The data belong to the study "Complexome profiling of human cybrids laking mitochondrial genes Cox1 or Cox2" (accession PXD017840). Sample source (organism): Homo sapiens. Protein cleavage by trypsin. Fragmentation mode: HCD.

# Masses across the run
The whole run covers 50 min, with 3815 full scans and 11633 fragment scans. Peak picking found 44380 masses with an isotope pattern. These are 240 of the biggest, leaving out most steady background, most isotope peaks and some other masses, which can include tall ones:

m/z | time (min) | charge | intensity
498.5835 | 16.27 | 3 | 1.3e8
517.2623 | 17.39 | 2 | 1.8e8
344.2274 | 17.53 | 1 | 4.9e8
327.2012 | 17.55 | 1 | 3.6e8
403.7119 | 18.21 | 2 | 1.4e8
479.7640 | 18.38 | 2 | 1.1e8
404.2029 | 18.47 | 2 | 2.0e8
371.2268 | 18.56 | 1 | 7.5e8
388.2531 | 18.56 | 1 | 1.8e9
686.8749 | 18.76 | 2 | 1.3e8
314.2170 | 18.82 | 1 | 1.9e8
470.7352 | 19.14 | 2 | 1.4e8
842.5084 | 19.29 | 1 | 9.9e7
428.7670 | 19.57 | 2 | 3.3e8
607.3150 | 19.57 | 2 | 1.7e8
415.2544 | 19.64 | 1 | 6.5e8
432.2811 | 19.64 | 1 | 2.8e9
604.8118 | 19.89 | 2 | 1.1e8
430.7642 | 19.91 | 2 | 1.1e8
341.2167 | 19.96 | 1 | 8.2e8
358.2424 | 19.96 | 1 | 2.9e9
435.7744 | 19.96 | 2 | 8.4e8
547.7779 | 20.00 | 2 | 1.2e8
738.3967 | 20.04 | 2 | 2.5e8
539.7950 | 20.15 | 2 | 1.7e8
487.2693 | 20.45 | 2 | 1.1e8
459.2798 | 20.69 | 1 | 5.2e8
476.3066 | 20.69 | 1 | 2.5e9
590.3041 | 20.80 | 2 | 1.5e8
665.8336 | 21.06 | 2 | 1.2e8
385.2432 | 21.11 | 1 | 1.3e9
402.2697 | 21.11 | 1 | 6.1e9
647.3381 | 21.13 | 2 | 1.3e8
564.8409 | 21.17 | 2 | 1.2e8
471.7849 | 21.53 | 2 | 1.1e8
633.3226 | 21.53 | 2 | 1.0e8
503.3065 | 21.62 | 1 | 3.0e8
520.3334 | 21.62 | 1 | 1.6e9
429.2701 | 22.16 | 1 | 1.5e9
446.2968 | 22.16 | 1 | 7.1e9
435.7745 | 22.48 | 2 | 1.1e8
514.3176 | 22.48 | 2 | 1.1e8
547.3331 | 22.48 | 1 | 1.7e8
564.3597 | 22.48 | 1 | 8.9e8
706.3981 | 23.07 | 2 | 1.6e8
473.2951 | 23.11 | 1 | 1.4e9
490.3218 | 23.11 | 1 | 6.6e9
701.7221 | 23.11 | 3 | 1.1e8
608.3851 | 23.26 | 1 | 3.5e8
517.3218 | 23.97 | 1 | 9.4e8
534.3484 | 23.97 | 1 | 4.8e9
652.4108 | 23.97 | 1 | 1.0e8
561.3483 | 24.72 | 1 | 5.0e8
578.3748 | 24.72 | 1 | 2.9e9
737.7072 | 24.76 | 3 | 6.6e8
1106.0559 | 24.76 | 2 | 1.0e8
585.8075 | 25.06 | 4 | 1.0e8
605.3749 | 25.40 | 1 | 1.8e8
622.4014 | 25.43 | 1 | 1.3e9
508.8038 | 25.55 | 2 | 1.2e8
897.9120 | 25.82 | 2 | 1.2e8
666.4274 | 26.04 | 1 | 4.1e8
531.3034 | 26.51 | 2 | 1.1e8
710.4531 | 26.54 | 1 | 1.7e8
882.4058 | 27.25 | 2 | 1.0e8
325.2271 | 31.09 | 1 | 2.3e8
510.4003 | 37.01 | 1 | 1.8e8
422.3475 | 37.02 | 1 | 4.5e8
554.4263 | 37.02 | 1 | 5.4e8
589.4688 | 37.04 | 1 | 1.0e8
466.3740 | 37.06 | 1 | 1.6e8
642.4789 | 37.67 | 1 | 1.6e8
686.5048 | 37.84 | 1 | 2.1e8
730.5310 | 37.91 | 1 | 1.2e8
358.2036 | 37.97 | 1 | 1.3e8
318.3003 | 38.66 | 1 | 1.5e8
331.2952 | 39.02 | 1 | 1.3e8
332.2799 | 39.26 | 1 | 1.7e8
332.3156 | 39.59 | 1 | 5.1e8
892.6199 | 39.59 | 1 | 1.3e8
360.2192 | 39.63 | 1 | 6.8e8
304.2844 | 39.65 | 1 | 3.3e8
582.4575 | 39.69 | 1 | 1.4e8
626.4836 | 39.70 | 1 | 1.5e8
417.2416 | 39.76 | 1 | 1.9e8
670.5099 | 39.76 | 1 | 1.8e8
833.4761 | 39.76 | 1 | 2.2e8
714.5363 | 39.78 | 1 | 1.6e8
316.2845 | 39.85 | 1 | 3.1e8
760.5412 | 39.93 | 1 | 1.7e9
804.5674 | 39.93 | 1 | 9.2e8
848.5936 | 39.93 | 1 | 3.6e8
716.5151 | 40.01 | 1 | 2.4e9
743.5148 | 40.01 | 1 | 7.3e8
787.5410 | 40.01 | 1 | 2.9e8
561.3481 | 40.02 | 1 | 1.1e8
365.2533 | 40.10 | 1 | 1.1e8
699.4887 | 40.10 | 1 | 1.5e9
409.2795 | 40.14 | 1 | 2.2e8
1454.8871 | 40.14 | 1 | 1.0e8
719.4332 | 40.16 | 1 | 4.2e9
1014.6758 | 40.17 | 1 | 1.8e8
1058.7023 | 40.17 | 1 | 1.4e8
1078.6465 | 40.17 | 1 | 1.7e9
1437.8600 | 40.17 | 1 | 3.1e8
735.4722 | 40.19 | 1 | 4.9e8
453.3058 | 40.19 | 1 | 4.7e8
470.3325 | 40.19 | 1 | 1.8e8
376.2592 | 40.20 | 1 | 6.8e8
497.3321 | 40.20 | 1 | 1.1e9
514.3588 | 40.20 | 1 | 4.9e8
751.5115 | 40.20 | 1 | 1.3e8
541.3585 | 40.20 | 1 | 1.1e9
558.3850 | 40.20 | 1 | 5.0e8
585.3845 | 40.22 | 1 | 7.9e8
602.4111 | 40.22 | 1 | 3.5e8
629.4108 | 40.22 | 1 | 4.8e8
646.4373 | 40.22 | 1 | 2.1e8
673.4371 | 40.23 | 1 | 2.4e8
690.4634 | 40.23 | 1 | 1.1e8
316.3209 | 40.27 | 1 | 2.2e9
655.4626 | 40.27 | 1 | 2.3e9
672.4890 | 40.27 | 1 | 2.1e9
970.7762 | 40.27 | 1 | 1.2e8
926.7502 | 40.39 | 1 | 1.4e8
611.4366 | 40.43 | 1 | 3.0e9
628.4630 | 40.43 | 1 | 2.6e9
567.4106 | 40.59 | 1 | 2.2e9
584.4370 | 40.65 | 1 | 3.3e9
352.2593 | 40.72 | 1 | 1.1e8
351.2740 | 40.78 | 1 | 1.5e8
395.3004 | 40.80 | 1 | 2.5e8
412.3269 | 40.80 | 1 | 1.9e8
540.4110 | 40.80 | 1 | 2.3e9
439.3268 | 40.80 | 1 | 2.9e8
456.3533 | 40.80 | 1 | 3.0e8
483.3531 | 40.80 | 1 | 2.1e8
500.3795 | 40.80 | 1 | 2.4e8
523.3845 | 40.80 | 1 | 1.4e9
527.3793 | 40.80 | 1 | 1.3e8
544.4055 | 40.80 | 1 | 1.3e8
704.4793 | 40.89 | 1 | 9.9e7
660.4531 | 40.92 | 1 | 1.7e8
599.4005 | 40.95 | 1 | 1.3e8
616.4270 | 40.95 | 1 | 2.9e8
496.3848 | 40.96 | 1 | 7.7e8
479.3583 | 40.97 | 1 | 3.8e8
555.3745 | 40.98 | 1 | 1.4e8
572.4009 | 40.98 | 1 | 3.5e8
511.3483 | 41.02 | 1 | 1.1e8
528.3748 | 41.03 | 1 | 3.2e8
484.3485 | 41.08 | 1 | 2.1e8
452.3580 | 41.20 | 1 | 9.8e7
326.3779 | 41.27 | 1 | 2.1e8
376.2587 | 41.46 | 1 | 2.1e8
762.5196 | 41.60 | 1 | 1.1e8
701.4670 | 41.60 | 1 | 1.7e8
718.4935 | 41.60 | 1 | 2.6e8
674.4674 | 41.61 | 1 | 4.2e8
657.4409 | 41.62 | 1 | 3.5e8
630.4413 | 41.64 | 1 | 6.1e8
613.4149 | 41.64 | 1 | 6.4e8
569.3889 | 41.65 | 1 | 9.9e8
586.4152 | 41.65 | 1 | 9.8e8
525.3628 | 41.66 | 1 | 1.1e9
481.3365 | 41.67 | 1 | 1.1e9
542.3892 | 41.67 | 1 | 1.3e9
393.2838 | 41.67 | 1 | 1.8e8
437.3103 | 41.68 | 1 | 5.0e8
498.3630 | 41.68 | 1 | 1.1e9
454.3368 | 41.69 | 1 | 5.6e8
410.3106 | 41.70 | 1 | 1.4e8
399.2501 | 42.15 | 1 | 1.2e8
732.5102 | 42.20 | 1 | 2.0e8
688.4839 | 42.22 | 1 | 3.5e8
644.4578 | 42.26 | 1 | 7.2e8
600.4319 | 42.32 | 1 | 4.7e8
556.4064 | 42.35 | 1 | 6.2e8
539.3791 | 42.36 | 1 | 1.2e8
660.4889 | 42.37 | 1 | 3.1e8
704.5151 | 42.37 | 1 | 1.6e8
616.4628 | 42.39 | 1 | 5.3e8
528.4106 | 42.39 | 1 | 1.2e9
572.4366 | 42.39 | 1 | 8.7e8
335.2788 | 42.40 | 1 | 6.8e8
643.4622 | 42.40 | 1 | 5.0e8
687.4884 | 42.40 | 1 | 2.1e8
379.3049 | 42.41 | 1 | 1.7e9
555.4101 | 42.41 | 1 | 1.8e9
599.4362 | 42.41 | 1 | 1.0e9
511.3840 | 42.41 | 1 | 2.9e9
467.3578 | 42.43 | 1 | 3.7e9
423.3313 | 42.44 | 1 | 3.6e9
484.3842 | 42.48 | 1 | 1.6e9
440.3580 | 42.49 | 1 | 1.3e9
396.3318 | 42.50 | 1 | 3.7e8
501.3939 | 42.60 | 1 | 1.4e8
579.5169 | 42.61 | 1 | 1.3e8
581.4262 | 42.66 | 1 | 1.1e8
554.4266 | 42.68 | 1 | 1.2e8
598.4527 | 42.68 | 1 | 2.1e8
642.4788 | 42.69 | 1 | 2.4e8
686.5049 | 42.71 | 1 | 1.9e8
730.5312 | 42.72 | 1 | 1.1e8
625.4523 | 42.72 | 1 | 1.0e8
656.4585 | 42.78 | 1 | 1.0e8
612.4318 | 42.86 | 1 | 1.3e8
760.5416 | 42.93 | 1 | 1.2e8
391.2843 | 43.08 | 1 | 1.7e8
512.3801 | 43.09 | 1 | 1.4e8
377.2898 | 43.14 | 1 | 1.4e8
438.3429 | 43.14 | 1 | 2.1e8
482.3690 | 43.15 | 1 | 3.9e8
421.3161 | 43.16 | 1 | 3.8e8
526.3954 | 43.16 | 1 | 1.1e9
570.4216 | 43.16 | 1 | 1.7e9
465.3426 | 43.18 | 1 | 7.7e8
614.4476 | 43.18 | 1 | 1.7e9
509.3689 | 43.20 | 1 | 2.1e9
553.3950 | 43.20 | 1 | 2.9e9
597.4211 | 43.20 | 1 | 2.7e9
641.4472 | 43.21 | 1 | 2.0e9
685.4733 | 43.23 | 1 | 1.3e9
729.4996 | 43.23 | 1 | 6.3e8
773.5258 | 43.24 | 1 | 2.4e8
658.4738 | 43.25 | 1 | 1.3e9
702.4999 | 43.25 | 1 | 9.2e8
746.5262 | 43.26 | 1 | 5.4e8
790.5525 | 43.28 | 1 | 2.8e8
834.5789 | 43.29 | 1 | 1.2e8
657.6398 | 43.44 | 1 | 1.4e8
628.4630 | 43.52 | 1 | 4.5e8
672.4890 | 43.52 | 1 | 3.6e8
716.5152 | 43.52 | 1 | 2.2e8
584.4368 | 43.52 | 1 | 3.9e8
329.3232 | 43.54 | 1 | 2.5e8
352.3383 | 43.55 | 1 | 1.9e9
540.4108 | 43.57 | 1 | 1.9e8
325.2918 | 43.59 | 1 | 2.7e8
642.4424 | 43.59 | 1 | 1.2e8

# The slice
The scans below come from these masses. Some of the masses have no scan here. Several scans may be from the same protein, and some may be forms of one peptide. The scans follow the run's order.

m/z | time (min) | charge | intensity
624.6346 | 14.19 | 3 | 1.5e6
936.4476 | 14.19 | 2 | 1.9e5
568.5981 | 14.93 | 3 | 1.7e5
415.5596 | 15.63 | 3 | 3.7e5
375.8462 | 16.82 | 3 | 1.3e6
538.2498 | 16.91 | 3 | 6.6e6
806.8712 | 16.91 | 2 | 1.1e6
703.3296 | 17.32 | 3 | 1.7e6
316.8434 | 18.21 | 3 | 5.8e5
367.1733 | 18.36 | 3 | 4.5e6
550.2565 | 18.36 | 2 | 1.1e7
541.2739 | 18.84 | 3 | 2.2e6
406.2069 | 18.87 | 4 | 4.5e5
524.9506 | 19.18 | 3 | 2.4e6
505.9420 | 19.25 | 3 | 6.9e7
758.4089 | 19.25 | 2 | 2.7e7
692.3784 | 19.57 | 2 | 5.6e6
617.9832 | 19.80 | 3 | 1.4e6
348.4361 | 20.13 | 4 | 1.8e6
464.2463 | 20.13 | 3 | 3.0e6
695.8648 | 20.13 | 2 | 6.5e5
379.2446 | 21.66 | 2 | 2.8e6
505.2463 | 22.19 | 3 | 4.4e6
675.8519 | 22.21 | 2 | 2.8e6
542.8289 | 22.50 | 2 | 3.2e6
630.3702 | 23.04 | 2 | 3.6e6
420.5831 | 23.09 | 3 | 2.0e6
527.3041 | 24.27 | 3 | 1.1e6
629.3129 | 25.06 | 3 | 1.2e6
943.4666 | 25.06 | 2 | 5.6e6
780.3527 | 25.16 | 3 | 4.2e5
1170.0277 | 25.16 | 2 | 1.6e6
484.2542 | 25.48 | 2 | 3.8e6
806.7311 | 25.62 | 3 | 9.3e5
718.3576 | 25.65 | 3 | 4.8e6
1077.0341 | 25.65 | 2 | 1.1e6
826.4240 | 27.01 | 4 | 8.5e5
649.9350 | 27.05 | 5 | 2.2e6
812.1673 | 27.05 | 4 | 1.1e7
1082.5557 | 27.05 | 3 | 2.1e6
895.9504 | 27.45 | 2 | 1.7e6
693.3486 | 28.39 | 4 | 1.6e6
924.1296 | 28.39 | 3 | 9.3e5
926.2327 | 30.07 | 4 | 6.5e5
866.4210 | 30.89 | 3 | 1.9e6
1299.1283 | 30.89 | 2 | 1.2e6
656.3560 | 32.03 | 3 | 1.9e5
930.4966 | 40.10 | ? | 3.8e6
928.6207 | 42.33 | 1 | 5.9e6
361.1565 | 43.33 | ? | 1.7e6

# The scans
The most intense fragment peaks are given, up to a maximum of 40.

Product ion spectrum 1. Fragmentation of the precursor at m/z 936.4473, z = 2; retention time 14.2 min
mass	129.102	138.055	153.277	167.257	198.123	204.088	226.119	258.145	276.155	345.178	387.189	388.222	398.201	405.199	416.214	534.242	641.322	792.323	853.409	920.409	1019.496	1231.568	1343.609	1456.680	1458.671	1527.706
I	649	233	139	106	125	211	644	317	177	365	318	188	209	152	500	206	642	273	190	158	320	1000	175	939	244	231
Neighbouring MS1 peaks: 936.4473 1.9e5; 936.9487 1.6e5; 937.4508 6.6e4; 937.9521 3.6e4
Assignment: KTDAPQPDVKEEEEEK 99%
Ion assignments: 1231.57 y10 | 1456.68 y12 | 129.10 y1-H2O | 226.12 int PQ | 641.32 b6 | 416.21 b4 | 345.18 b3 | 1019.50 y8 | 387.19 y3-H2O | 258.15 y2-H2O | 792.32 y6 | 1527.71 y13 | 398.20 b4-H2O | 534.24 y4 | 853.41 b8 | 388.22 a4 | 276.16 y2 | 920.41 y7 | 405.20 y3 | 198.12 int PQ-CO

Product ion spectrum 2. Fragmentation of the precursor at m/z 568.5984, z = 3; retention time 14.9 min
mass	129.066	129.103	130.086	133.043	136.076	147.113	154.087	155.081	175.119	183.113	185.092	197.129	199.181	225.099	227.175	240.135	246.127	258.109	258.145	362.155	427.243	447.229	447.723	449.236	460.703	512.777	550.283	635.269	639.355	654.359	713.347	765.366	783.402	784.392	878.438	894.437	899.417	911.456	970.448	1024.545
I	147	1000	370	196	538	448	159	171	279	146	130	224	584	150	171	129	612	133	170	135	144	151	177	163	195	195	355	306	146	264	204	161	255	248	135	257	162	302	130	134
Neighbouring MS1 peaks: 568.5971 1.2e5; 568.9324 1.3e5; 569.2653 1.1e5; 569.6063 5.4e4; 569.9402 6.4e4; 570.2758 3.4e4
Assignment: C(cam)LSHHVADAYTSSQK 99%
Ion assignments: 129.10 y1-H2O | 246.13 a2 | 136.08 immonium Y | 147.11 y1 | 130.09 y1-NH3 | 550.28 y5 | 635.27 b5 | 784.39 y7 | 713.35 y6 | 133.04 a1 | 460.70 b8++ | 258.15 y2-NH3 | 449.24 y4 | 899.42 y8 | 225.10 int SH | 362.16 int SHH | 258.11 int ADA | 970.45 y9

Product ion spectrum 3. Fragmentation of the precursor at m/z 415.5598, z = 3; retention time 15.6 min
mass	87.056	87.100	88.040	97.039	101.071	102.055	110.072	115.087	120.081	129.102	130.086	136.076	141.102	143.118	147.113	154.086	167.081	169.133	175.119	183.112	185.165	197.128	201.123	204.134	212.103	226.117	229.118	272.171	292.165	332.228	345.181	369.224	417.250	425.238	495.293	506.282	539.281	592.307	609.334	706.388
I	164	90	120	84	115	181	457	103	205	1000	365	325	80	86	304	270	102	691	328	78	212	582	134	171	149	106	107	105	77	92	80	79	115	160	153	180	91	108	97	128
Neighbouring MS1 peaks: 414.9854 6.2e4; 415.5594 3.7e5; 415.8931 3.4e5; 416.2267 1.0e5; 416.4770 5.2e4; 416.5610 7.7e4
Assignment: PVIDNPNYKGK 99%
Ion assignments: 129.10 y1-H2O | 169.13 a2 | 197.13 b2 | 130.09 y1-NH3 | 136.08 immonium Y | 147.11 y1 | 204.13 y2 | 87.06 immonium N | 425.24 b4 | 495.29 y4 | 212.10 int NP | 201.12 int ID-CO | 706.39 y6 | 88.04 immonium D | 592.31 y5-NH3 | 229.12 int ID | 609.33 y5 | 332.23 y3 | 539.28 b5 | 345.18 y6-NH3++ | 292.17 int YK

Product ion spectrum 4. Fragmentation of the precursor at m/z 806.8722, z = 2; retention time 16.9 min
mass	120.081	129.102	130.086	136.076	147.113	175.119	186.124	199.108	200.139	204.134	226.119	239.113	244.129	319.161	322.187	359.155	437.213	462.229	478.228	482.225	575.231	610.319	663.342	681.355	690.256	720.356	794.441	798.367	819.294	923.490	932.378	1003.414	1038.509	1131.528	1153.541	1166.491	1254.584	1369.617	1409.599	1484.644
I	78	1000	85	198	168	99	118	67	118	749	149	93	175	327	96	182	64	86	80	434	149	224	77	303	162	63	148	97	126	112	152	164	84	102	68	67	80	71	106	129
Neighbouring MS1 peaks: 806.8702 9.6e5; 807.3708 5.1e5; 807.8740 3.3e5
Assignment: KDDTDDEIAKYDGK 99%
Ion assignments: 129.10 y1-H2O | 204.13 y2 | 482.23 y4 | 319.16 y3 | 681.36 y6 | 610.32 y5 | 136.08 immonium Y | 359.16 b3 | 244.13 b2 | 147.11 y1 | 1003.41 b9 | 690.26 b6 | 932.38 b8 | 226.12 b2-H2O | 575.23 b5 | 794.44 y7 | 1484.64 y13 | 819.29 b7 | 186.12 y2-H2O | 200.14 int AK | 923.49 y8 | 1409.60 b12 | 1131.53 b10 | 130.09 y1-NH3 | 1038.51 y9 | 478.23 int AKYD | 1254.58 y11 | 663.34 y6-H2O | 1369.62 y12 | 1153.54 y10

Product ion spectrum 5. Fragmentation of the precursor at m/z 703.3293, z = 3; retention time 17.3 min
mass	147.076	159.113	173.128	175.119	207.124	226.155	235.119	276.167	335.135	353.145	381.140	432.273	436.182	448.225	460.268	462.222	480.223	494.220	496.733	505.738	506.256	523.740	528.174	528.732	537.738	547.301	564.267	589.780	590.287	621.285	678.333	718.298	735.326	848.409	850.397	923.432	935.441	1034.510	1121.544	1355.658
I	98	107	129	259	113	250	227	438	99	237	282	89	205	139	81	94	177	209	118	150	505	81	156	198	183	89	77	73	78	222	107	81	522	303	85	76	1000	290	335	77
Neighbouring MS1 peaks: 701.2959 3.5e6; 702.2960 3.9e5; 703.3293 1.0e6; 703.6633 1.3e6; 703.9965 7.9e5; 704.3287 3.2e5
Assignment: (pyro)-QDGPM(ox)PKPHSVSLNDTETR 99%
Ion assignments: 935.44 y8 | 735.33 y6 | 506.26 y4 | 276.17 y2 | 1121.54 y10 | 848.41 y7 | 1034.51 y9 | 381.14 b4 | 175.12 y1 | 226.16 int PK | 353.15 a4 | 235.12 int PH | 621.29 y5 | 494.22 b9++ | 528.73 b10-H2O++ | 537.74 b10++ | 528.17 b5 | 207.12 int PH-CO | 678.33 y12++ | 547.30 int PKPHS | 718.30 y6-NH3 | 460.27 int PKPH | 1355.66 y12 | 923.43 b9-CH4SO

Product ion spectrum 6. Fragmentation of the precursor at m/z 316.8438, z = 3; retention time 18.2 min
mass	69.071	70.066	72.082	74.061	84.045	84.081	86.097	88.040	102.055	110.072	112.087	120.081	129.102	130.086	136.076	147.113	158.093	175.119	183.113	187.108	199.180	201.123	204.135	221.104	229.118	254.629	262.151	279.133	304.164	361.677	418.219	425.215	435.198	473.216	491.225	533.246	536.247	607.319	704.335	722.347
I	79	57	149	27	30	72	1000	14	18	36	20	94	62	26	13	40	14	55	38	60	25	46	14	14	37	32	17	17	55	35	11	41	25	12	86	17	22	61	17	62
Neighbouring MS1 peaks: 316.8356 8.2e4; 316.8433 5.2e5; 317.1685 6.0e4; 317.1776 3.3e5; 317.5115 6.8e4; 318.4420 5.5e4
Assignment: LLDD(cam)LFR 55% / LLEFNQGK 5% / something unlisted 40%
Ion assignments under the best match: 86.10 immonium L/I | 120.08 immonium F | 722.35 y5 | 607.32 y4 | 175.12 y1 | 304.16 y4++ | 201.12 int LD-CO | 229.12 int LD | 361.68 y5++ | 199.18 a2 | 112.09 immonium R-NH3 | 704.34 y5-H2O | 88.04 immonium D | 158.09 y1-NH3 | 418.22 y6++

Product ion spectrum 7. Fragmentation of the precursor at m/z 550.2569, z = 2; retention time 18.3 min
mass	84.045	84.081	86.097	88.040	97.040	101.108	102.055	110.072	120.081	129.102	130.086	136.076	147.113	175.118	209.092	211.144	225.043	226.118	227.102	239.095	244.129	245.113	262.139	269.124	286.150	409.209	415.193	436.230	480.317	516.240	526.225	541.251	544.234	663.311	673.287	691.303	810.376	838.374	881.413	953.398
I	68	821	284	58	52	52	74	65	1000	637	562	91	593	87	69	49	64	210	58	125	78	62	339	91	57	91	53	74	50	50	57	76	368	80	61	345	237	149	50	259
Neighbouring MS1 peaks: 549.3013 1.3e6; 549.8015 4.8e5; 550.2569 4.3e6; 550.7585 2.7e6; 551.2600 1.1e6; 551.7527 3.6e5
Assignment: QDGYVQFDK 85% / something unlisted 15%
Ion assignments: 120.08 immonium F | 84.08 immonium K-NH3 | 129.10 y1-H2O | 147.11 y1 | 130.09 y1-NH3 | 691.30 b6 | 262.14 y2 | 953.40 b8 | 810.38 a7 | 838.37 b7 | 136.08 immonium Y | 409.21 y3 | 663.31 a6 | 244.13 y2-H2O | 541.25 prec-H2O++ | 84.05 immonium Q-NH3 | 245.11 y2-NH3 | 673.29 b6-H2O | 88.04 immonium D | 101.11 immonium K

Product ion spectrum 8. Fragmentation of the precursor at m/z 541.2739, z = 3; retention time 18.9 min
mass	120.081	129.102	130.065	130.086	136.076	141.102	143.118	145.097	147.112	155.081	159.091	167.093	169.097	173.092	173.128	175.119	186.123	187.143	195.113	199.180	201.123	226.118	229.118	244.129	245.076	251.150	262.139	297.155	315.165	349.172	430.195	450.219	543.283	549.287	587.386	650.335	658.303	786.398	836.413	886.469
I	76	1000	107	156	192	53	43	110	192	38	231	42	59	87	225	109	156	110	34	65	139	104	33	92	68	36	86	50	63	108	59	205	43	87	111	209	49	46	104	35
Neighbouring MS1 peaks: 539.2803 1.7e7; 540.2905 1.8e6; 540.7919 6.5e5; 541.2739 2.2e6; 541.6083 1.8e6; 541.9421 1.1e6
Assignment: GKEDLDKWTVTSDK 99%
Ion assignments: 129.10 y1-H2O | 159.09 immonium W | 173.13 int TV-CO | 650.34 y6 | 450.22 y4 | 147.11 y1 | 130.09 y1-NH3 | 186.12 b2 | 201.12 int TV | 349.17 y3 | 836.41 y7 | 244.13 y2-H2O | 549.29 y5 | 262.14 y2 | 245.08 int ED | 315.17 b3 | 169.10 b2-NH3 | 430.20 b4 | 297.16 b3-H2O | 658.30 b6 | 786.40 b7 | 229.12 int DL

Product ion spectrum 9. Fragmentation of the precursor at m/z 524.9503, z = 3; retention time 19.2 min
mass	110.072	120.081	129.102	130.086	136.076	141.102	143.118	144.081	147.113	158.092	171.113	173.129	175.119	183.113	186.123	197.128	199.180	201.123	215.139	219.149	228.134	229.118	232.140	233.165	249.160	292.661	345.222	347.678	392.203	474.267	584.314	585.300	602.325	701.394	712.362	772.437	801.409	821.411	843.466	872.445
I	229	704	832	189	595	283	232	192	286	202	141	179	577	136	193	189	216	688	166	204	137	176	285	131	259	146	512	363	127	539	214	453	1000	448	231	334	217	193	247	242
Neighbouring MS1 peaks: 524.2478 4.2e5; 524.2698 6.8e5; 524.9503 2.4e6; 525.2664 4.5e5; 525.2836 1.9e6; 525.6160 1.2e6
Assignment: KLD(cam)NTTAAVQELGR 35% / (cam)-KLDNTTAAVQELGR 25% / K(cam)LDNTTAAVQELGR 10% / something unlisted 30%
Ion assignments under the best match: 602.33 y5 | 175.12 y1 | 474.27 y4 | 345.22 y3 | 585.30 y5-NH3 | 701.39 y6 | 772.44 y7 | 232.14 y2 | 843.47 y8 | 872.45 b8 | 143.12 int AV-CO | 712.36 b6-H2O | 801.41 b7 | 584.31 y5-H2O | 158.09 y1-NH3 | 292.66 y5-H2O++ | 171.11 int AV | 228.13 int VQ | 392.20 b7-H2O++

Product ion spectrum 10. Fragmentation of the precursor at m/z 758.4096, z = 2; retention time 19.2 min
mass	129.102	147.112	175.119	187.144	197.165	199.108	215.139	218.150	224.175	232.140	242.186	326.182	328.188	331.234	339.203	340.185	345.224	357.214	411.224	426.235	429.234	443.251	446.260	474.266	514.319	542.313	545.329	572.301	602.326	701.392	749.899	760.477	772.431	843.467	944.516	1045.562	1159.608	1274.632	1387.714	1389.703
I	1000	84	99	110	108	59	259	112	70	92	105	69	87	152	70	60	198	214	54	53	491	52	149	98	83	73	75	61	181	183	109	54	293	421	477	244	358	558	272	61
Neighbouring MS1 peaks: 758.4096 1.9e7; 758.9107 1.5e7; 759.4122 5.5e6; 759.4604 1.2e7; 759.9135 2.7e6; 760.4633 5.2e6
Assignment: KLDNTTAAVQELGR 99%
Ion assignments: 1274.63 y12 | 944.52 y9 | 843.47 y8 | 1159.61 y11 | 772.43 y7 | 1387.71 y13 | 1045.56 y10 | 357.21 b3 | 345.22 y3 | 701.39 y6 | 602.33 y5 | 749.90 prec-NH3++ | 242.19 b2 | 175.12 y1 | 474.27 y4 | 232.14 y2 | 339.20 b3-H2O | 224.18 b2-H2O | 572.30 b5 | 340.19 b3-NH3

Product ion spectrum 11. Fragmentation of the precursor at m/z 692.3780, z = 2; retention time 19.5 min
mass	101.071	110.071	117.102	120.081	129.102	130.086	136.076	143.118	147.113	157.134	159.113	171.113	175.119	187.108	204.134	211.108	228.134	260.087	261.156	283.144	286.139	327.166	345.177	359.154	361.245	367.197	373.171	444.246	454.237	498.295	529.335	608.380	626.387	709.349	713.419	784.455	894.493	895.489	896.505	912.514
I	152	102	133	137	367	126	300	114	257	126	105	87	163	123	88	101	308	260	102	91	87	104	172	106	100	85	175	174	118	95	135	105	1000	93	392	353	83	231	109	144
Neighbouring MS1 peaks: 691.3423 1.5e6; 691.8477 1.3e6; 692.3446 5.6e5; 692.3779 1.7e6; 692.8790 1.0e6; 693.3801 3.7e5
Assignment: VSDGLQASPPATLK 99%
Ion assignments: 626.39 y6 | 713.42 y7 | 129.10 y1-H2O | 784.46 y8 | 260.09 int SDG | 147.11 y1 | 895.49 y9-NH3 | 373.17 int SDGL | 101.07 immonium Q | 912.51 y9 | 529.34 y5 | 130.09 y1-NH3 | 187.11 b2 | 143.12 int GL-CO | 359.15 b4 | 608.38 y6-H2O | 159.11 a2 | 361.25 y3 | 286.14 int DGL | 171.11 int GL | 367.20 int PPAT

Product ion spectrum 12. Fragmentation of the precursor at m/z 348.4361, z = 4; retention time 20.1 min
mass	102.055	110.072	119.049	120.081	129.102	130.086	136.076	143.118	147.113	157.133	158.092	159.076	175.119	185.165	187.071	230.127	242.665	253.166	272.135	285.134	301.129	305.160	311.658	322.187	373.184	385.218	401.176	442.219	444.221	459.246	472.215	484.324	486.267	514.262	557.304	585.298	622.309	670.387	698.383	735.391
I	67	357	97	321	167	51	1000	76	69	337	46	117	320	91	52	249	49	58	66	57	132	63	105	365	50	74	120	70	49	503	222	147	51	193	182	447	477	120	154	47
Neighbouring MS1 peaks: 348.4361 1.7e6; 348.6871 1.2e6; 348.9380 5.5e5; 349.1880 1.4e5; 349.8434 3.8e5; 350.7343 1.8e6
Assignment: AIRDEAIYHFR 99%
Ion assignments: 136.08 immonium Y | 459.25 y3 | 622.31 y4 | 585.30 b5 | 322.19 y2 | 110.07 immonium H | 157.13 a2 | 120.08 immonium F | 175.12 y1 | 230.13 y3++ | 472.22 int RDEA | 514.26 int IRDE | 557.30 a5 | 301.13 int YH | 401.18 int RDE | 311.66 y4++ | 385.22 int IRD | 442.22 y3-NH3 | 102.06 immonium E | 272.14 int RD | 305.16 y2-NH3 | 285.13 int HF | 735.39 y5 | 158.09 y1-NH3

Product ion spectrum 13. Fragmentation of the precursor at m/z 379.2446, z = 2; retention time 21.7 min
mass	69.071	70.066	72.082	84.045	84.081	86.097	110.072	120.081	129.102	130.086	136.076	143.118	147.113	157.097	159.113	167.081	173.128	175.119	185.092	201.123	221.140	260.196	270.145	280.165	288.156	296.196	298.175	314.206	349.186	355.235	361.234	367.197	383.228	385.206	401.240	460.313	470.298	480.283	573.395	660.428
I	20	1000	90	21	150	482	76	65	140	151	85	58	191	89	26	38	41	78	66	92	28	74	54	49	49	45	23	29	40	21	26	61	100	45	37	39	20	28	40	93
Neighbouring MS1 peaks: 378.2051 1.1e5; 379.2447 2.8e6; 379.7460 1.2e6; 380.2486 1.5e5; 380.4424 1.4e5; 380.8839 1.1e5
Assignment: SIPLSIK 55% / PSIILSK 15% / something unlisted 30%
Ion assignments under the best match: 70.07 immonium P | 86.10 immonium L/I | 147.11 y1 | 130.09 y1-NH3 | 84.08 immonium K-NH3 | 129.10 y1-H2O | 201.12 b2 | 260.20 y2 | 280.17 b3-H2O | 296.20 int LSI-H2O | 173.13 a2 | 460.31 y4 | 314.21 int LSI | 480.28 b5-H2O | 298.18 b3

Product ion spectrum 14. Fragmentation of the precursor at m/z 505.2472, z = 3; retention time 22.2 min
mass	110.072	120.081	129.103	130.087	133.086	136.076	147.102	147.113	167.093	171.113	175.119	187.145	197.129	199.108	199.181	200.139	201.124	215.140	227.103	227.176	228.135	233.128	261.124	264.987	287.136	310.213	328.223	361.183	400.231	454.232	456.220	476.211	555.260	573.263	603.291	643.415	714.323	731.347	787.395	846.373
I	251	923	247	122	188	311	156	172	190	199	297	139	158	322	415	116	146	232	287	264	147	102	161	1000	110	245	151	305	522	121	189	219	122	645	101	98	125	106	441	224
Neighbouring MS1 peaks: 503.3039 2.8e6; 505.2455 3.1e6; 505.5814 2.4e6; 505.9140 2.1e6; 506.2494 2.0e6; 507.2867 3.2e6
Assignment: TPELNLDQFH(cam)DK 45% / TPELNLDQFHD(cam)K 25% / something unlisted 30%
Ion assignments under the best match: 120.08 immonium F | 199.11 b2 | 110.07 immonium H | 129.10 y1-H2O | 846.37 y6 | 171.11 a2 | 456.22 y3 | 147.11 y1 | 714.32 y5-NH3 | 130.09 y1-NH3 | 454.23 int PELN | 731.35 y5 | 603.29 y4

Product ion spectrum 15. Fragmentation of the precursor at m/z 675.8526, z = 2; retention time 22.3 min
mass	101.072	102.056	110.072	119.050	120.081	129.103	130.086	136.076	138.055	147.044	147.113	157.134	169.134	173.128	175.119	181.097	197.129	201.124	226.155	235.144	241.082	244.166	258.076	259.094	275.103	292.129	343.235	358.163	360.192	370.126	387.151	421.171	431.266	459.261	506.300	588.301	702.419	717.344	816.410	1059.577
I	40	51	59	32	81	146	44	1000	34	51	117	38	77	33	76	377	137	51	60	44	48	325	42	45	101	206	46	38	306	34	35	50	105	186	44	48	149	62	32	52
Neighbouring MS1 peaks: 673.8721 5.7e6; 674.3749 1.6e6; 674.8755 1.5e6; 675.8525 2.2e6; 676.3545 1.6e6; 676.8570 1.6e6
Assignment: YQEEVPVYVPK 99%
Ion assignments: 136.08 immonium Y | 244.17 y2 | 360.19 int PVY | 292.13 b2 | 459.26 int VPVY | 702.42 y6 | 129.10 y1-H2O | 197.13 int VP | 147.11 y1 | 275.10 b2-NH3 | 169.13 int VP-CO | 226.16 y2-H2O | 1059.58 y9 | 102.06 immonium E | 421.17 b3 | 241.08 int EE-H2O | 343.24 y3 | 259.09 int EE | 130.09 y1-NH3 | 506.30 y4 | 101.07 immonium Q | 358.16 int EEV | 387.15 int QEE

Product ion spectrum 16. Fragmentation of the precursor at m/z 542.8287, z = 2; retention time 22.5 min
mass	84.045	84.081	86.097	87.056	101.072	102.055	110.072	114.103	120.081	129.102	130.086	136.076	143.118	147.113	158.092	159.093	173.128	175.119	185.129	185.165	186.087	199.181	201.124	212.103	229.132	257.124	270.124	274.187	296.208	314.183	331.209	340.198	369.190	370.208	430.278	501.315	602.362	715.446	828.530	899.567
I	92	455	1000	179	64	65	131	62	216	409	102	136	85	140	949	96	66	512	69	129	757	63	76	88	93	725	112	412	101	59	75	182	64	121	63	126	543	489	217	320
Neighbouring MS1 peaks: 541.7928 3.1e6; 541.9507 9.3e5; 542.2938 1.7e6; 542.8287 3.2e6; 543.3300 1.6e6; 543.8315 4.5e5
Assignment: (cam)-GAALITAVGVR 70% / something unlisted 30%
Ion assignments: 86.10 immonium L/I | 158.09 a2 | 186.09 b2 | 257.12 b3 | 602.36 y6 | 175.12 y1 | 715.45 y7 | 274.19 y2 | 899.57 y9 | 828.53 y8 | 87.06 a1 | 501.32 y5 | 370.21 b4 | 229.13 a3 | 331.21 y3 | 185.13 int AL | 430.28 y4 | 314.18 y3-NH3

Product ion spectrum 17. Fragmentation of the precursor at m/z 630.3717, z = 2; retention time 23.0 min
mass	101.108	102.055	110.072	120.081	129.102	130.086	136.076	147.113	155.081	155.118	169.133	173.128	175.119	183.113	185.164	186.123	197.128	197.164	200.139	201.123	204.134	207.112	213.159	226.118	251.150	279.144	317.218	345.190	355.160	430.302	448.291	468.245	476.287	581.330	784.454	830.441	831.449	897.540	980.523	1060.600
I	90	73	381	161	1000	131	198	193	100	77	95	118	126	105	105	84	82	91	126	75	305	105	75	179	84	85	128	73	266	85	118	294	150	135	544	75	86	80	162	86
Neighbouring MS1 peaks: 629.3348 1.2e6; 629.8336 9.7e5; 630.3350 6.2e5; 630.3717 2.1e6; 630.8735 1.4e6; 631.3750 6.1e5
Assignment: KAYLPQELLGK 99%
Ion assignments: 129.10 y1-H2O | 784.45 y7 | 204.13 y2 | 468.25 int LPQE | 355.16 int PQE | 136.08 immonium Y | 147.11 y1 | 476.29 b4 | 581.33 int PQELL | 130.09 y1-NH3 | 317.22 y3 | 200.14 b2 | 448.29 a4 | 183.11 b2-NH3 | 101.11 a1 | 1060.60 y9 | 430.30 y4 | 186.12 y2-H2O | 897.54 y8 | 830.44 b7 | 345.19 b3-H2O | 102.06 immonium E

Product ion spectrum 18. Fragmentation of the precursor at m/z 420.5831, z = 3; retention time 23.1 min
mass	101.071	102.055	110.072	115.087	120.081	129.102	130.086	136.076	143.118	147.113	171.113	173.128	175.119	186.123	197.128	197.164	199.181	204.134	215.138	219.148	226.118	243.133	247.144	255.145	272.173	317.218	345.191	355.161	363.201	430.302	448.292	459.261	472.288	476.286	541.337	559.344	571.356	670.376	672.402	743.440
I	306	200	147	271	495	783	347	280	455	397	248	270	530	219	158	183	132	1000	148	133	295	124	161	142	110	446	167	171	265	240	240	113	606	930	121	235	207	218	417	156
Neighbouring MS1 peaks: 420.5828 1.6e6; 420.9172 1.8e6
The same neutral mass as scan 17, in a different charge state and at about the same time. Recurring here: scan 17's b4, y1, y2, y3 and y4.
Assignment: KAYLPQELLGK 99%
Ion assignments: 204.13 y2 | 476.29 b4 | 129.10 y1-H2O | 317.22 y3 | 147.11 y1 | 130.09 y1-NH3 | 101.07 immonium Q | 136.08 immonium Y | 363.20 b3 | 430.30 y4 | 448.29 a4 | 559.34 y5 | 186.12 y2-H2O | 670.38 y6-NH3 | 102.06 immonium E | 355.16 int PQE | 345.19 b3-H2O | 541.34 y5-H2O | 459.26 b4-NH3

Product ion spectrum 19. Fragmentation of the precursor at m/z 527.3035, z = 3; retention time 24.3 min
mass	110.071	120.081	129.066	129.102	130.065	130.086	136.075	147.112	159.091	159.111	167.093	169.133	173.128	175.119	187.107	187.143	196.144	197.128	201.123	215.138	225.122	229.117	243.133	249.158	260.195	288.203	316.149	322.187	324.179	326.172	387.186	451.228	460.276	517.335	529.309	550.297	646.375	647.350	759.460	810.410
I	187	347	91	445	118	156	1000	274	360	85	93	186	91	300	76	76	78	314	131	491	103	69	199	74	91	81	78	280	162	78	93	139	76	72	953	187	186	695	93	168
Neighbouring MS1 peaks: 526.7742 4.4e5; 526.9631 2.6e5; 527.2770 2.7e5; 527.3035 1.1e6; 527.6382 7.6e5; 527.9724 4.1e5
Assignment: KAH(cam)QLWLSVEALK 30% / K(cam)AHQLWLSVEALK 5% / something unlisted 65%
Ion assignments under the best match: 129.10 y1-H2O | 159.09 immonium W | 147.11 y1 | 110.07 immonium H | 646.38 y6 | 130.09 y1-NH3 | 759.46 y7 | 260.20 y2 | 460.28 y4

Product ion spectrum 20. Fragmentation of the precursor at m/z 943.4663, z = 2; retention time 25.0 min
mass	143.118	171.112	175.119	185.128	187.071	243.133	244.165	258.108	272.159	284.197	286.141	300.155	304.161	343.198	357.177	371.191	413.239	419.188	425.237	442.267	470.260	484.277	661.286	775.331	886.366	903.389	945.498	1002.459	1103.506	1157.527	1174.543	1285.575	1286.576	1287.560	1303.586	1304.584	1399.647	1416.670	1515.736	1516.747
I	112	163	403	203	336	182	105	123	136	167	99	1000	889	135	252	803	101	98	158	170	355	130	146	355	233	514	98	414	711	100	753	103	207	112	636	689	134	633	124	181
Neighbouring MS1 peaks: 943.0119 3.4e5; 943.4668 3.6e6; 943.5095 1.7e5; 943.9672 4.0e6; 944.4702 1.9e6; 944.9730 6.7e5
Assignment: GEIAVLEATVQNNQDER 99%
Ion assignments: 300.16 b3 | 304.16 y2 | 371.19 b4 | 1174.54 y10 | 1103.51 y9 | 1304.58 y11 13C | 1303.59 y11 | 1416.67 y12 | 903.39 y7 | 1002.46 y8 | 175.12 y1 | 470.26 b5 | 775.33 y6 | 187.07 b2 | 886.37 y7-NH3 | 185.13 int IA | 243.13 int EI | 1516.75 y13 13C | 442.27 a5 | 284.20 int IAV | 171.11 int AV | 661.29 y5 | 272.16 a3 | 343.20 a4 | 1399.65 y12-NH3 | 1515.74 y13 | 143.12 int AV-CO | 1285.58 y11-H2O | 413.24 int EIAV | 419.19 y3

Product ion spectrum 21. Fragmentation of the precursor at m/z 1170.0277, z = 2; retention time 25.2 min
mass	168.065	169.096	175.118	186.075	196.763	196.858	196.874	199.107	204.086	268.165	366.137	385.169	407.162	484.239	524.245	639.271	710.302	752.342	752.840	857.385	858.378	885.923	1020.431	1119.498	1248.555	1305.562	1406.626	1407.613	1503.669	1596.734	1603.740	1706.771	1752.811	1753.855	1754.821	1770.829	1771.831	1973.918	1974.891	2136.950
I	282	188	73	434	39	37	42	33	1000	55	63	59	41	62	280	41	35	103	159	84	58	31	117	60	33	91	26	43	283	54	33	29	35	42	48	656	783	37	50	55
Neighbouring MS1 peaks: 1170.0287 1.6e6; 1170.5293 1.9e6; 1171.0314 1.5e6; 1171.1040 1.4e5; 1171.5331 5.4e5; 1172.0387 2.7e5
Assignment: APVPTGEVYFADSFDR and O-linked sugar of composition HexNAc2Hex1 (+568.212 Da), position not fixed by the fragments 90%
Ion assignments: 204.09 ox HexNAc | 1771.83 Y0 13C | 1770.83 Y0 | 186.08 ox HexNAc-H2O | 1503.67 y13 | 168.07 ox HexNAc-2H2O | 524.25 y4 | 169.10 b2 | 752.84 y13++ 13C | 1020.43 y8 | 752.34 y13++ | 1305.56 y11 | 857.39 y7 | 175.12 y1 | 366.14 ox HexHexNAc | 484.24 int PTGEV | 1119.50 y9 | 385.17 int PTGE | 268.17 b3 | 1596.73 b15 | 639.27 y5 | 1973.92 Y1 | 710.30 y6 | 199.11 int PT | 1248.56 y10 | 885.92 Y0++ | 1406.63 y12

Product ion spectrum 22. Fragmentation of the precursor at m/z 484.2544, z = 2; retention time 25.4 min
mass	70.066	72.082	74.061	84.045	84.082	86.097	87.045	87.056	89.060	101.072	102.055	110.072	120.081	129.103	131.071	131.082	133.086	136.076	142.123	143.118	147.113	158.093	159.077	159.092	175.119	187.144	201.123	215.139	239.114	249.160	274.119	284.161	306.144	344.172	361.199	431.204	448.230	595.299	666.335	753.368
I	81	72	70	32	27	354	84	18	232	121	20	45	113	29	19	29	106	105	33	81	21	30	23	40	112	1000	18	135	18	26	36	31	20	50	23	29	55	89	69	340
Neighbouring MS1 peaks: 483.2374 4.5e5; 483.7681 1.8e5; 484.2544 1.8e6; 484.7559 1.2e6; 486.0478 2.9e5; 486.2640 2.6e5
Assignment: TLSAFSWR 99%
Ion assignments: 187.14 a2 | 86.10 immonium L/I | 753.37 y6 | 215.14 b2 | 120.08 immonium F | 175.12 y1 | 595.30 y4 | 74.06 a1 | 666.34 y5 | 448.23 y3 | 344.17 y2-NH3 | 159.09 immonium W | 274.12 int SW | 284.16 b3-H2O | 158.09 y1-NH3 | 131.08 int SA-CO | 431.20 y3-NH3 | 159.08 int SA | 361.20 y2 | 306.14 int SAF | 201.12 int LS

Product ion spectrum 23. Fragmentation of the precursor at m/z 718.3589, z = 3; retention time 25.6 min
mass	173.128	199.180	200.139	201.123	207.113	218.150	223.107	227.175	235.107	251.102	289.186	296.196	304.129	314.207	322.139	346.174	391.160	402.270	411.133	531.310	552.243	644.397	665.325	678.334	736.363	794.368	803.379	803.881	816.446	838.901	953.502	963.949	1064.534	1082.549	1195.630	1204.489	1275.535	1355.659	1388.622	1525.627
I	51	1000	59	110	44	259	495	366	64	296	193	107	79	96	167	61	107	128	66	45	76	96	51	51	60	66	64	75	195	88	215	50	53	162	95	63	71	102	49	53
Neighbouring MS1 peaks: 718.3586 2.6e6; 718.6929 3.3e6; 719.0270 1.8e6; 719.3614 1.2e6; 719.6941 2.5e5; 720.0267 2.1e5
Assignment: LLSYASYC(cam)IEHGDLELAAK 99%
Ion assignments: 199.18 a2 | 223.11 int SY-CO | 227.18 b2 | 251.10 int SY | 218.15 y2 | 953.50 y9 | 816.45 y8 | 289.19 y3 | 322.14 int SYA | 1082.55 y10 | 402.27 y4 | 201.12 y2-NH3 | 296.20 b3-H2O | 1355.66 y12 | 644.40 y6 | 314.21 b3 | 1195.63 y11 | 838.90 y15++ | 304.13 int SYA-H2O | 803.88 y14++ 13C | 411.13 int SYC(cam) | 235.11 int YA | 803.38 y14++ | 200.14 y2-H2O | 1064.53 y10-H2O | 678.33 y12++ | 963.95 y17++ | 531.31 y5 | 207.11 int YA-CO

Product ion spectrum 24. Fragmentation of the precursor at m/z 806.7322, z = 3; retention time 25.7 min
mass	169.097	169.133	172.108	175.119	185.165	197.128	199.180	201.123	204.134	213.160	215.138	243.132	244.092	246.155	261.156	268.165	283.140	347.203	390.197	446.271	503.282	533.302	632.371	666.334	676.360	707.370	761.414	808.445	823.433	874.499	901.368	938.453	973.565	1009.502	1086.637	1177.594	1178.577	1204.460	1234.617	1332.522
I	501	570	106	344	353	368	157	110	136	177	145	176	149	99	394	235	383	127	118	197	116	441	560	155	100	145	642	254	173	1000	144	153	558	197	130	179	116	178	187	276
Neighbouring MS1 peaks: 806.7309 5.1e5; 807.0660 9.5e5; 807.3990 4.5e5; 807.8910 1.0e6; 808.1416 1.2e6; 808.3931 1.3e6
Assignment: FIHDGSEDTSDQLVLEVSVTAR 99%
Ion assignments: 874.50 y8 | 761.41 y7 | 632.37 y6 | 973.57 y9 | 533.30 y5 | 261.16 b2 | 185.17 int LV-CO | 175.12 y1 | 1332.52 b12 | 446.27 y4 | 1204.46 b11 | 213.16 int LV | 243.13 int LE | 244.09 int DQ | 215.14 int LE-CO | 901.37 b8 | 1086.64 y10 | 347.20 y3 | 201.12 int VT | 246.16 y2

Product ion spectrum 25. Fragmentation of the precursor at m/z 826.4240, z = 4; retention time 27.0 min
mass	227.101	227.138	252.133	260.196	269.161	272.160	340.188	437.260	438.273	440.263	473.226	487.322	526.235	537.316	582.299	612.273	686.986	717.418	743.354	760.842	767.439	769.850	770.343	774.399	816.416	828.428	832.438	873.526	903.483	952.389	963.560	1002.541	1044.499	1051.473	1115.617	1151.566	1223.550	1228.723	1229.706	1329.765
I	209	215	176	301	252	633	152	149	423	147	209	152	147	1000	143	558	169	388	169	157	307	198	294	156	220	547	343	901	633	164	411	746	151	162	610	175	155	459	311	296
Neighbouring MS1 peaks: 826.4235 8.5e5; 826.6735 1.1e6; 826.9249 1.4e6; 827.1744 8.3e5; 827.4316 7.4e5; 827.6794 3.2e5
Assignment: TAVIDH(cam)HNYDISDLGQHTLIVADTENLLK 15% / TAVIDHH(cam)NYDISDLGQHTLIVADTENLLK 15% / TAVID(cam)HHNYDISDLGQHTLIVADTENLLK 10% / something unlisted 60%
Ion assignments under the best match: 1002.54 y9 | 272.16 b3 | 903.48 y8 | 1115.62 y10 | 612.27 b10++ | 1228.72 y11 | 717.42 y6 | 832.44 y7 | 260.20 y2 | 1329.77 y12 | 473.23 b8++ | 769.85 b13++ | 760.84 b13-H2O++ | 1223.55 b10 | 487.32 y4

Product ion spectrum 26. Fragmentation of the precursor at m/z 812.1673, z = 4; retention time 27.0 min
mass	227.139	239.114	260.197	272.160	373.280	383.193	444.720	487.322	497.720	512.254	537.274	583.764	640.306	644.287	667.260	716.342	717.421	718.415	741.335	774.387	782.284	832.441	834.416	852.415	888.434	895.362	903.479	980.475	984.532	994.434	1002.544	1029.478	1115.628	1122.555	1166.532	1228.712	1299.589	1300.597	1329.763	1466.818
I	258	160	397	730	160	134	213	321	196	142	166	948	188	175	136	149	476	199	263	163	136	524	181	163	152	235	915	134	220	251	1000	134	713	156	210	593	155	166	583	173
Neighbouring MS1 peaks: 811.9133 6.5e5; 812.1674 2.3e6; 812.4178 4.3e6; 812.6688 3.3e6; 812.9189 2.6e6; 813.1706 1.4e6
Assignment: TAVIDHHNYDISDLGQHTLIVADTENLLK 99%
Ion assignments: 1002.54 y9 | 583.76 b10++ | 903.48 y8 | 272.16 b3 | 1115.63 y10 | 1228.71 y11 | 1329.76 y12 | 832.44 y7 | 260.20 y2 | 487.32 y4 | 741.34 b13++ | 984.53 y9-H2O | 444.72 b8++ | 640.31 b11++ | 1466.82 y13 | 774.39 b7 | 373.28 y3 | 239.11 int HT | 1122.56 b20++ | 888.43 b8

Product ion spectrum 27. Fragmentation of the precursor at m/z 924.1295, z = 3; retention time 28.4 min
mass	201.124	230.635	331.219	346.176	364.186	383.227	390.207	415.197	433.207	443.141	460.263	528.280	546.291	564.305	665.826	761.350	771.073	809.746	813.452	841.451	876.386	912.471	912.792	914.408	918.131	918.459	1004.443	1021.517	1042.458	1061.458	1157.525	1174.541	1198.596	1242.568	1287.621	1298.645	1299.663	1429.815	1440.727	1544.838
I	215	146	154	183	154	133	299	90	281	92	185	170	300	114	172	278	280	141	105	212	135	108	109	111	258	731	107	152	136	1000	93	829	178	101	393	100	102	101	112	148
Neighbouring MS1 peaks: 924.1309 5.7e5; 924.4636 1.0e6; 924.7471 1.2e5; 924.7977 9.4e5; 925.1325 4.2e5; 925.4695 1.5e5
Assignment: QTDDLRGEIAVLEATVQNNQDERR 90%
Ion assignments: 918.46 prec-NH3+++ | 918.13 prec-H2O+++ | 460.26 y3 | 1198.60 b11 | 665.83 y11++ | 331.22 y2 | 1021.52 y18++ | 230.64 y3++ | 1042.46 y8-NH3 | 1440.73 b13 | 914.41 y7-NH3 | 1242.57 y10-NH3 | 1298.65 b23++ | 443.14 b4-NH3

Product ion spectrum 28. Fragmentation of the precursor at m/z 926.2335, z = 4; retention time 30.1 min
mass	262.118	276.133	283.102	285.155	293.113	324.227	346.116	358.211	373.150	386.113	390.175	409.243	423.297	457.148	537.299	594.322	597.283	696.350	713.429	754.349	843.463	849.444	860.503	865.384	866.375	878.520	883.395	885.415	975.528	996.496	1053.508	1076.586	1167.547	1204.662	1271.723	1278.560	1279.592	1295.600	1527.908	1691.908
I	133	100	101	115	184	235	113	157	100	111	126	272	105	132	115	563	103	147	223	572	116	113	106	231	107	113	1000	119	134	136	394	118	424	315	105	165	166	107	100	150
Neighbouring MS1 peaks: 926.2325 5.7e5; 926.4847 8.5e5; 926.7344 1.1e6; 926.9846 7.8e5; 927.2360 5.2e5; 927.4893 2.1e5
Assignment: LNKPFLFDTKPLIVQYEVNFQNGIEC(cam)GGAYVK 90%
Ion assignments: 883.40 y8 | 754.35 y7 | 594.32 y6 | 1167.55 y11 | 1053.51 y10 | 1204.66 b10 | 409.24 y3 | 324.23 int PLI | 865.38 y8-H2O | 713.43 b6 | 293.11 int YE | 1278.56 y12-NH3 | 358.21 int PFL | 996.50 y9 | 975.53 b8 | 262.12 int NF | 390.18 int NFQ | 1076.59 b9 | 843.46 b7-NH3 | 285.16 int NGI | 537.30 y5 | 346.12 int C(cam)GGA | 866.38 y8-NH3 | 1295.60 y12 | 860.50 b7 | 423.30 int PLIV | 1527.91 b13 | 276.13 int FQ

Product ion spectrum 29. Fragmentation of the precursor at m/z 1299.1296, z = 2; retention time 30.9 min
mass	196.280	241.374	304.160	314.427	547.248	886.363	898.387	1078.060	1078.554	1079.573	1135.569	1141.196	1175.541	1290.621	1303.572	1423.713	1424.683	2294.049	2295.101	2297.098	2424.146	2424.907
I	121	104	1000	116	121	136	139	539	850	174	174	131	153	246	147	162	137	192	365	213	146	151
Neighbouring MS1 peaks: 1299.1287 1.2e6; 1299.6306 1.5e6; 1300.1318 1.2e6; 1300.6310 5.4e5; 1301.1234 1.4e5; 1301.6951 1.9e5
Compared with scan 20, the neutral mass is about 711.33 Da heavier. The peaks in common include that scan's y2 and y11. Moved by the same mass: that scan's b2 to 898.39 (b8 here).
Assignment: (pyro)-QTDDLRGEIAVLEATVQNNQDER 90%
Ion assignments: 304.16 y2 | 1078.55 y19++ 13C | 1078.06 y19++ | 1290.62 prec-NH3++ | 2294.05 b21 | 1135.57 y20++ | 1423.71 b13 | 1303.57 y11 | 898.39 b8 | 886.36 y7-NH3 | 547.25 y4

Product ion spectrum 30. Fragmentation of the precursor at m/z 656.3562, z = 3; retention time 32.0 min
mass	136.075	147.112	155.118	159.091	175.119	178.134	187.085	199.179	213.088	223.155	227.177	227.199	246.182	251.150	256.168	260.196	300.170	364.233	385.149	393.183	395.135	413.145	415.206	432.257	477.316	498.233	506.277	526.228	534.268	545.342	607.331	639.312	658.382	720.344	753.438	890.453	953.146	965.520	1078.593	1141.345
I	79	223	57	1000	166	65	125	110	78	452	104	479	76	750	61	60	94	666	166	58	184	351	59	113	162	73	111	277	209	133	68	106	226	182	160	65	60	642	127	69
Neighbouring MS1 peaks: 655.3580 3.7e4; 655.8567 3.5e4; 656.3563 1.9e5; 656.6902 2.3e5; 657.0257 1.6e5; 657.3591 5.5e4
Assignment: (pyro)-QDWLILHIPDAHLWVK 99%
Ion assignments: 159.09 immonium W | 251.15 int LH | 364.23 int ILH | 965.52 y8 | 223.16 int LH-CO | 413.15 b3 | 526.23 b4 | 147.11 y1 | 534.27 int PDAHL | 395.14 b3-H2O | 720.34 int PDAHLW | 385.15 a3 | 477.32 int LILH | 753.44 y6 | 545.34 y4 | 1078.59 y9 | 432.26 y3 | 199.18 int LI-CO | 639.31 b5 | 227.18 int LI | 300.17 int WL | 213.09 int PD | 246.18 y2 | 498.23 a4

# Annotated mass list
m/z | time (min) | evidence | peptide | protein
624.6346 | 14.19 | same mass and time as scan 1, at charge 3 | KTDAPQPDVKEEEEEK | CANX
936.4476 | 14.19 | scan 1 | KTDAPQPDVKEEEEEK | CANX
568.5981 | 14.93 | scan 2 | C(cam)LSHHVADAYTSSQK | TOR1AIP2
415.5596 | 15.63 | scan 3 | PVIDNPNYKGK | CANX
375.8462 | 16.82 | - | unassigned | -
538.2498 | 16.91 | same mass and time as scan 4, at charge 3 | KDDTDDEIAKYDGK | CANX
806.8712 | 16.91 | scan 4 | KDDTDDEIAKYDGK | CANX
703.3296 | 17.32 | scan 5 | (pyro)-QDGPM(ox)PKPHSVSLNDTETR | VAPA
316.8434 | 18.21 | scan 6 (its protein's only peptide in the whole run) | LLDD(cam)LFR (uncertain) | ACIN1, if the peptide is right (rests on one peptide)
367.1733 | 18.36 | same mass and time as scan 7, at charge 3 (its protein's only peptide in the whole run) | QDGYVQFDK | KIRREL3 (rests on one peptide)
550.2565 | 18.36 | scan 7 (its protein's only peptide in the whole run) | QDGYVQFDK | KIRREL3 (rests on one peptide)
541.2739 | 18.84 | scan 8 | GKEDLDKWTVTSDK | NDUFAF1
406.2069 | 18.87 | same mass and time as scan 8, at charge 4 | GKEDLDKWTVTSDK | NDUFAF1
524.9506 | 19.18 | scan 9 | KLD(cam)NTTAAVQELGR (only a guess) | EEA1, if the peptide is right
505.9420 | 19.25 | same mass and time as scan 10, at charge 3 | KLDNTTAAVQELGR | EEA1
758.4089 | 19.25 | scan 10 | KLDNTTAAVQELGR | EEA1
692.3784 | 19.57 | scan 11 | VSDGLQASPPATLK | CSPG4
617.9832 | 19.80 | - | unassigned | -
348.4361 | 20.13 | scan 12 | AIRDEAIYHFR | NDUFAF1
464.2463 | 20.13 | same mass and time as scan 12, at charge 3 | AIRDEAIYHFR | NDUFAF1
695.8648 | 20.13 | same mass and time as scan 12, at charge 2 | AIRDEAIYHFR | NDUFAF1
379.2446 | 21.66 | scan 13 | SIPLSIK (uncertain) | -
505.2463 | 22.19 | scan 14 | TPELNLDQFH(cam)DK (only a guess) | CANX, if the peptide is right
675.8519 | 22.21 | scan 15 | YQEEVPVYVPK | ZW10
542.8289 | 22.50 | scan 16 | (cam)-GAALITAVGVR (uncertain) | HK1, if the peptide is right
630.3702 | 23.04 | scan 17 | KAYLPQELLGK | DAP3
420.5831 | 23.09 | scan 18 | KAYLPQELLGK | DAP3
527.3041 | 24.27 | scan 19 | KAH(cam)QLWLSVEALK (only a guess) | IMMT, if the peptide is right
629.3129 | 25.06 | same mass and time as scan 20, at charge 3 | GEIAVLEATVQNNQDER | EEA1
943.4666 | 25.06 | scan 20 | GEIAVLEATVQNNQDER | EEA1
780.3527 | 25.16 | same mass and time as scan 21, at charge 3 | APVPTGEVYFADSFDR + O-linked sugar of composition HexNAc2Hex1 (+568.212 Da) (site open) | CANX
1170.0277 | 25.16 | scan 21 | APVPTGEVYFADSFDR + O-linked sugar of composition HexNAc2Hex1 (+568.212 Da) (site open) | CANX
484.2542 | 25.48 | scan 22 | TLSAFSWR | CSPG4
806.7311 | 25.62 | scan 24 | FIHDGSEDTSDQLVLEVSVTAR | CSPG4
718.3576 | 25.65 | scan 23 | LLSYASYC(cam)IEHGDLELAAK | IMMT
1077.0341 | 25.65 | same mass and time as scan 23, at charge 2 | LLSYASYC(cam)IEHGDLELAAK | IMMT
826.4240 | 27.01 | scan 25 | TAVIDH(cam)HNYDISDLGQHTLIVADTENLLK (only a guess) | DDOST, if the peptide is right
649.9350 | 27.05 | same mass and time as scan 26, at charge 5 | TAVIDHHNYDISDLGQHTLIVADTENLLK | DDOST
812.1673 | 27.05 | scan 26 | TAVIDHHNYDISDLGQHTLIVADTENLLK | DDOST
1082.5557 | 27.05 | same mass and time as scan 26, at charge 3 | TAVIDHHNYDISDLGQHTLIVADTENLLK | DDOST
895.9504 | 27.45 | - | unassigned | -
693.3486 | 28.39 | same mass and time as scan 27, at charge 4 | QTDDLRGEIAVLEATVQNNQDERR | EEA1
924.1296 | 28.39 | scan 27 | QTDDLRGEIAVLEATVQNNQDERR | EEA1
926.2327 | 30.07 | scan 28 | LNKPFLFDTKPLIVQYEVNFQNGIEC(cam)GGAYVK | CANX
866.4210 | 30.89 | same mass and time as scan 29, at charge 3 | (pyro)-QTDDLRGEIAVLEATVQNNQDER | EEA1
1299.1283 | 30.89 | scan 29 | (pyro)-QTDDLRGEIAVLEATVQNNQDER | EEA1
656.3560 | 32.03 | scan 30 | (pyro)-QDWLILHIPDAHLWVK | DAP3
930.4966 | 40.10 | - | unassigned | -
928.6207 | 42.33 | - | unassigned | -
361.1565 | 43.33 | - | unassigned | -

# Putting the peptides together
- Scans 1, 3, 4, 21 and 28: 5 peptides of Calnexin (CANX, P27824). These scans cover residues 62-77, 90-103, 135-166, 372-382 and 516-531 of its 592 residues. Scan 14 may belong here too.
- Scans 8 and 12: 2 peptides of Complex I intermediate-associated protein 30, mitochondrial (NDUFAF1, Q9Y375). These scans cover residues 85-95 and 129-142 of its 327 residues.
- Scans 10, 20, 27 and 29: 4 peptides of Early endosome antigen 1 (EEA1, Q15075). These scans cover residues 1270-1293 and 1319-1332 of its 1411 residues. Scan 9 may belong here too.
- Scans 11, 22 and 24: 3 peptides of Chondroitin sulfate proteoglycan 4 (CSPG4, Q6UVK1). These scans cover residues 506-527, 642-655 and 1416-1423 of its 2322 residues.
- Scans 17, 18 and 30: 2 peptides of Small ribosomal subunit protein mS29 (DAP3, P51398). These scans cover residues 148-163 and 321-331 of its 398 residues.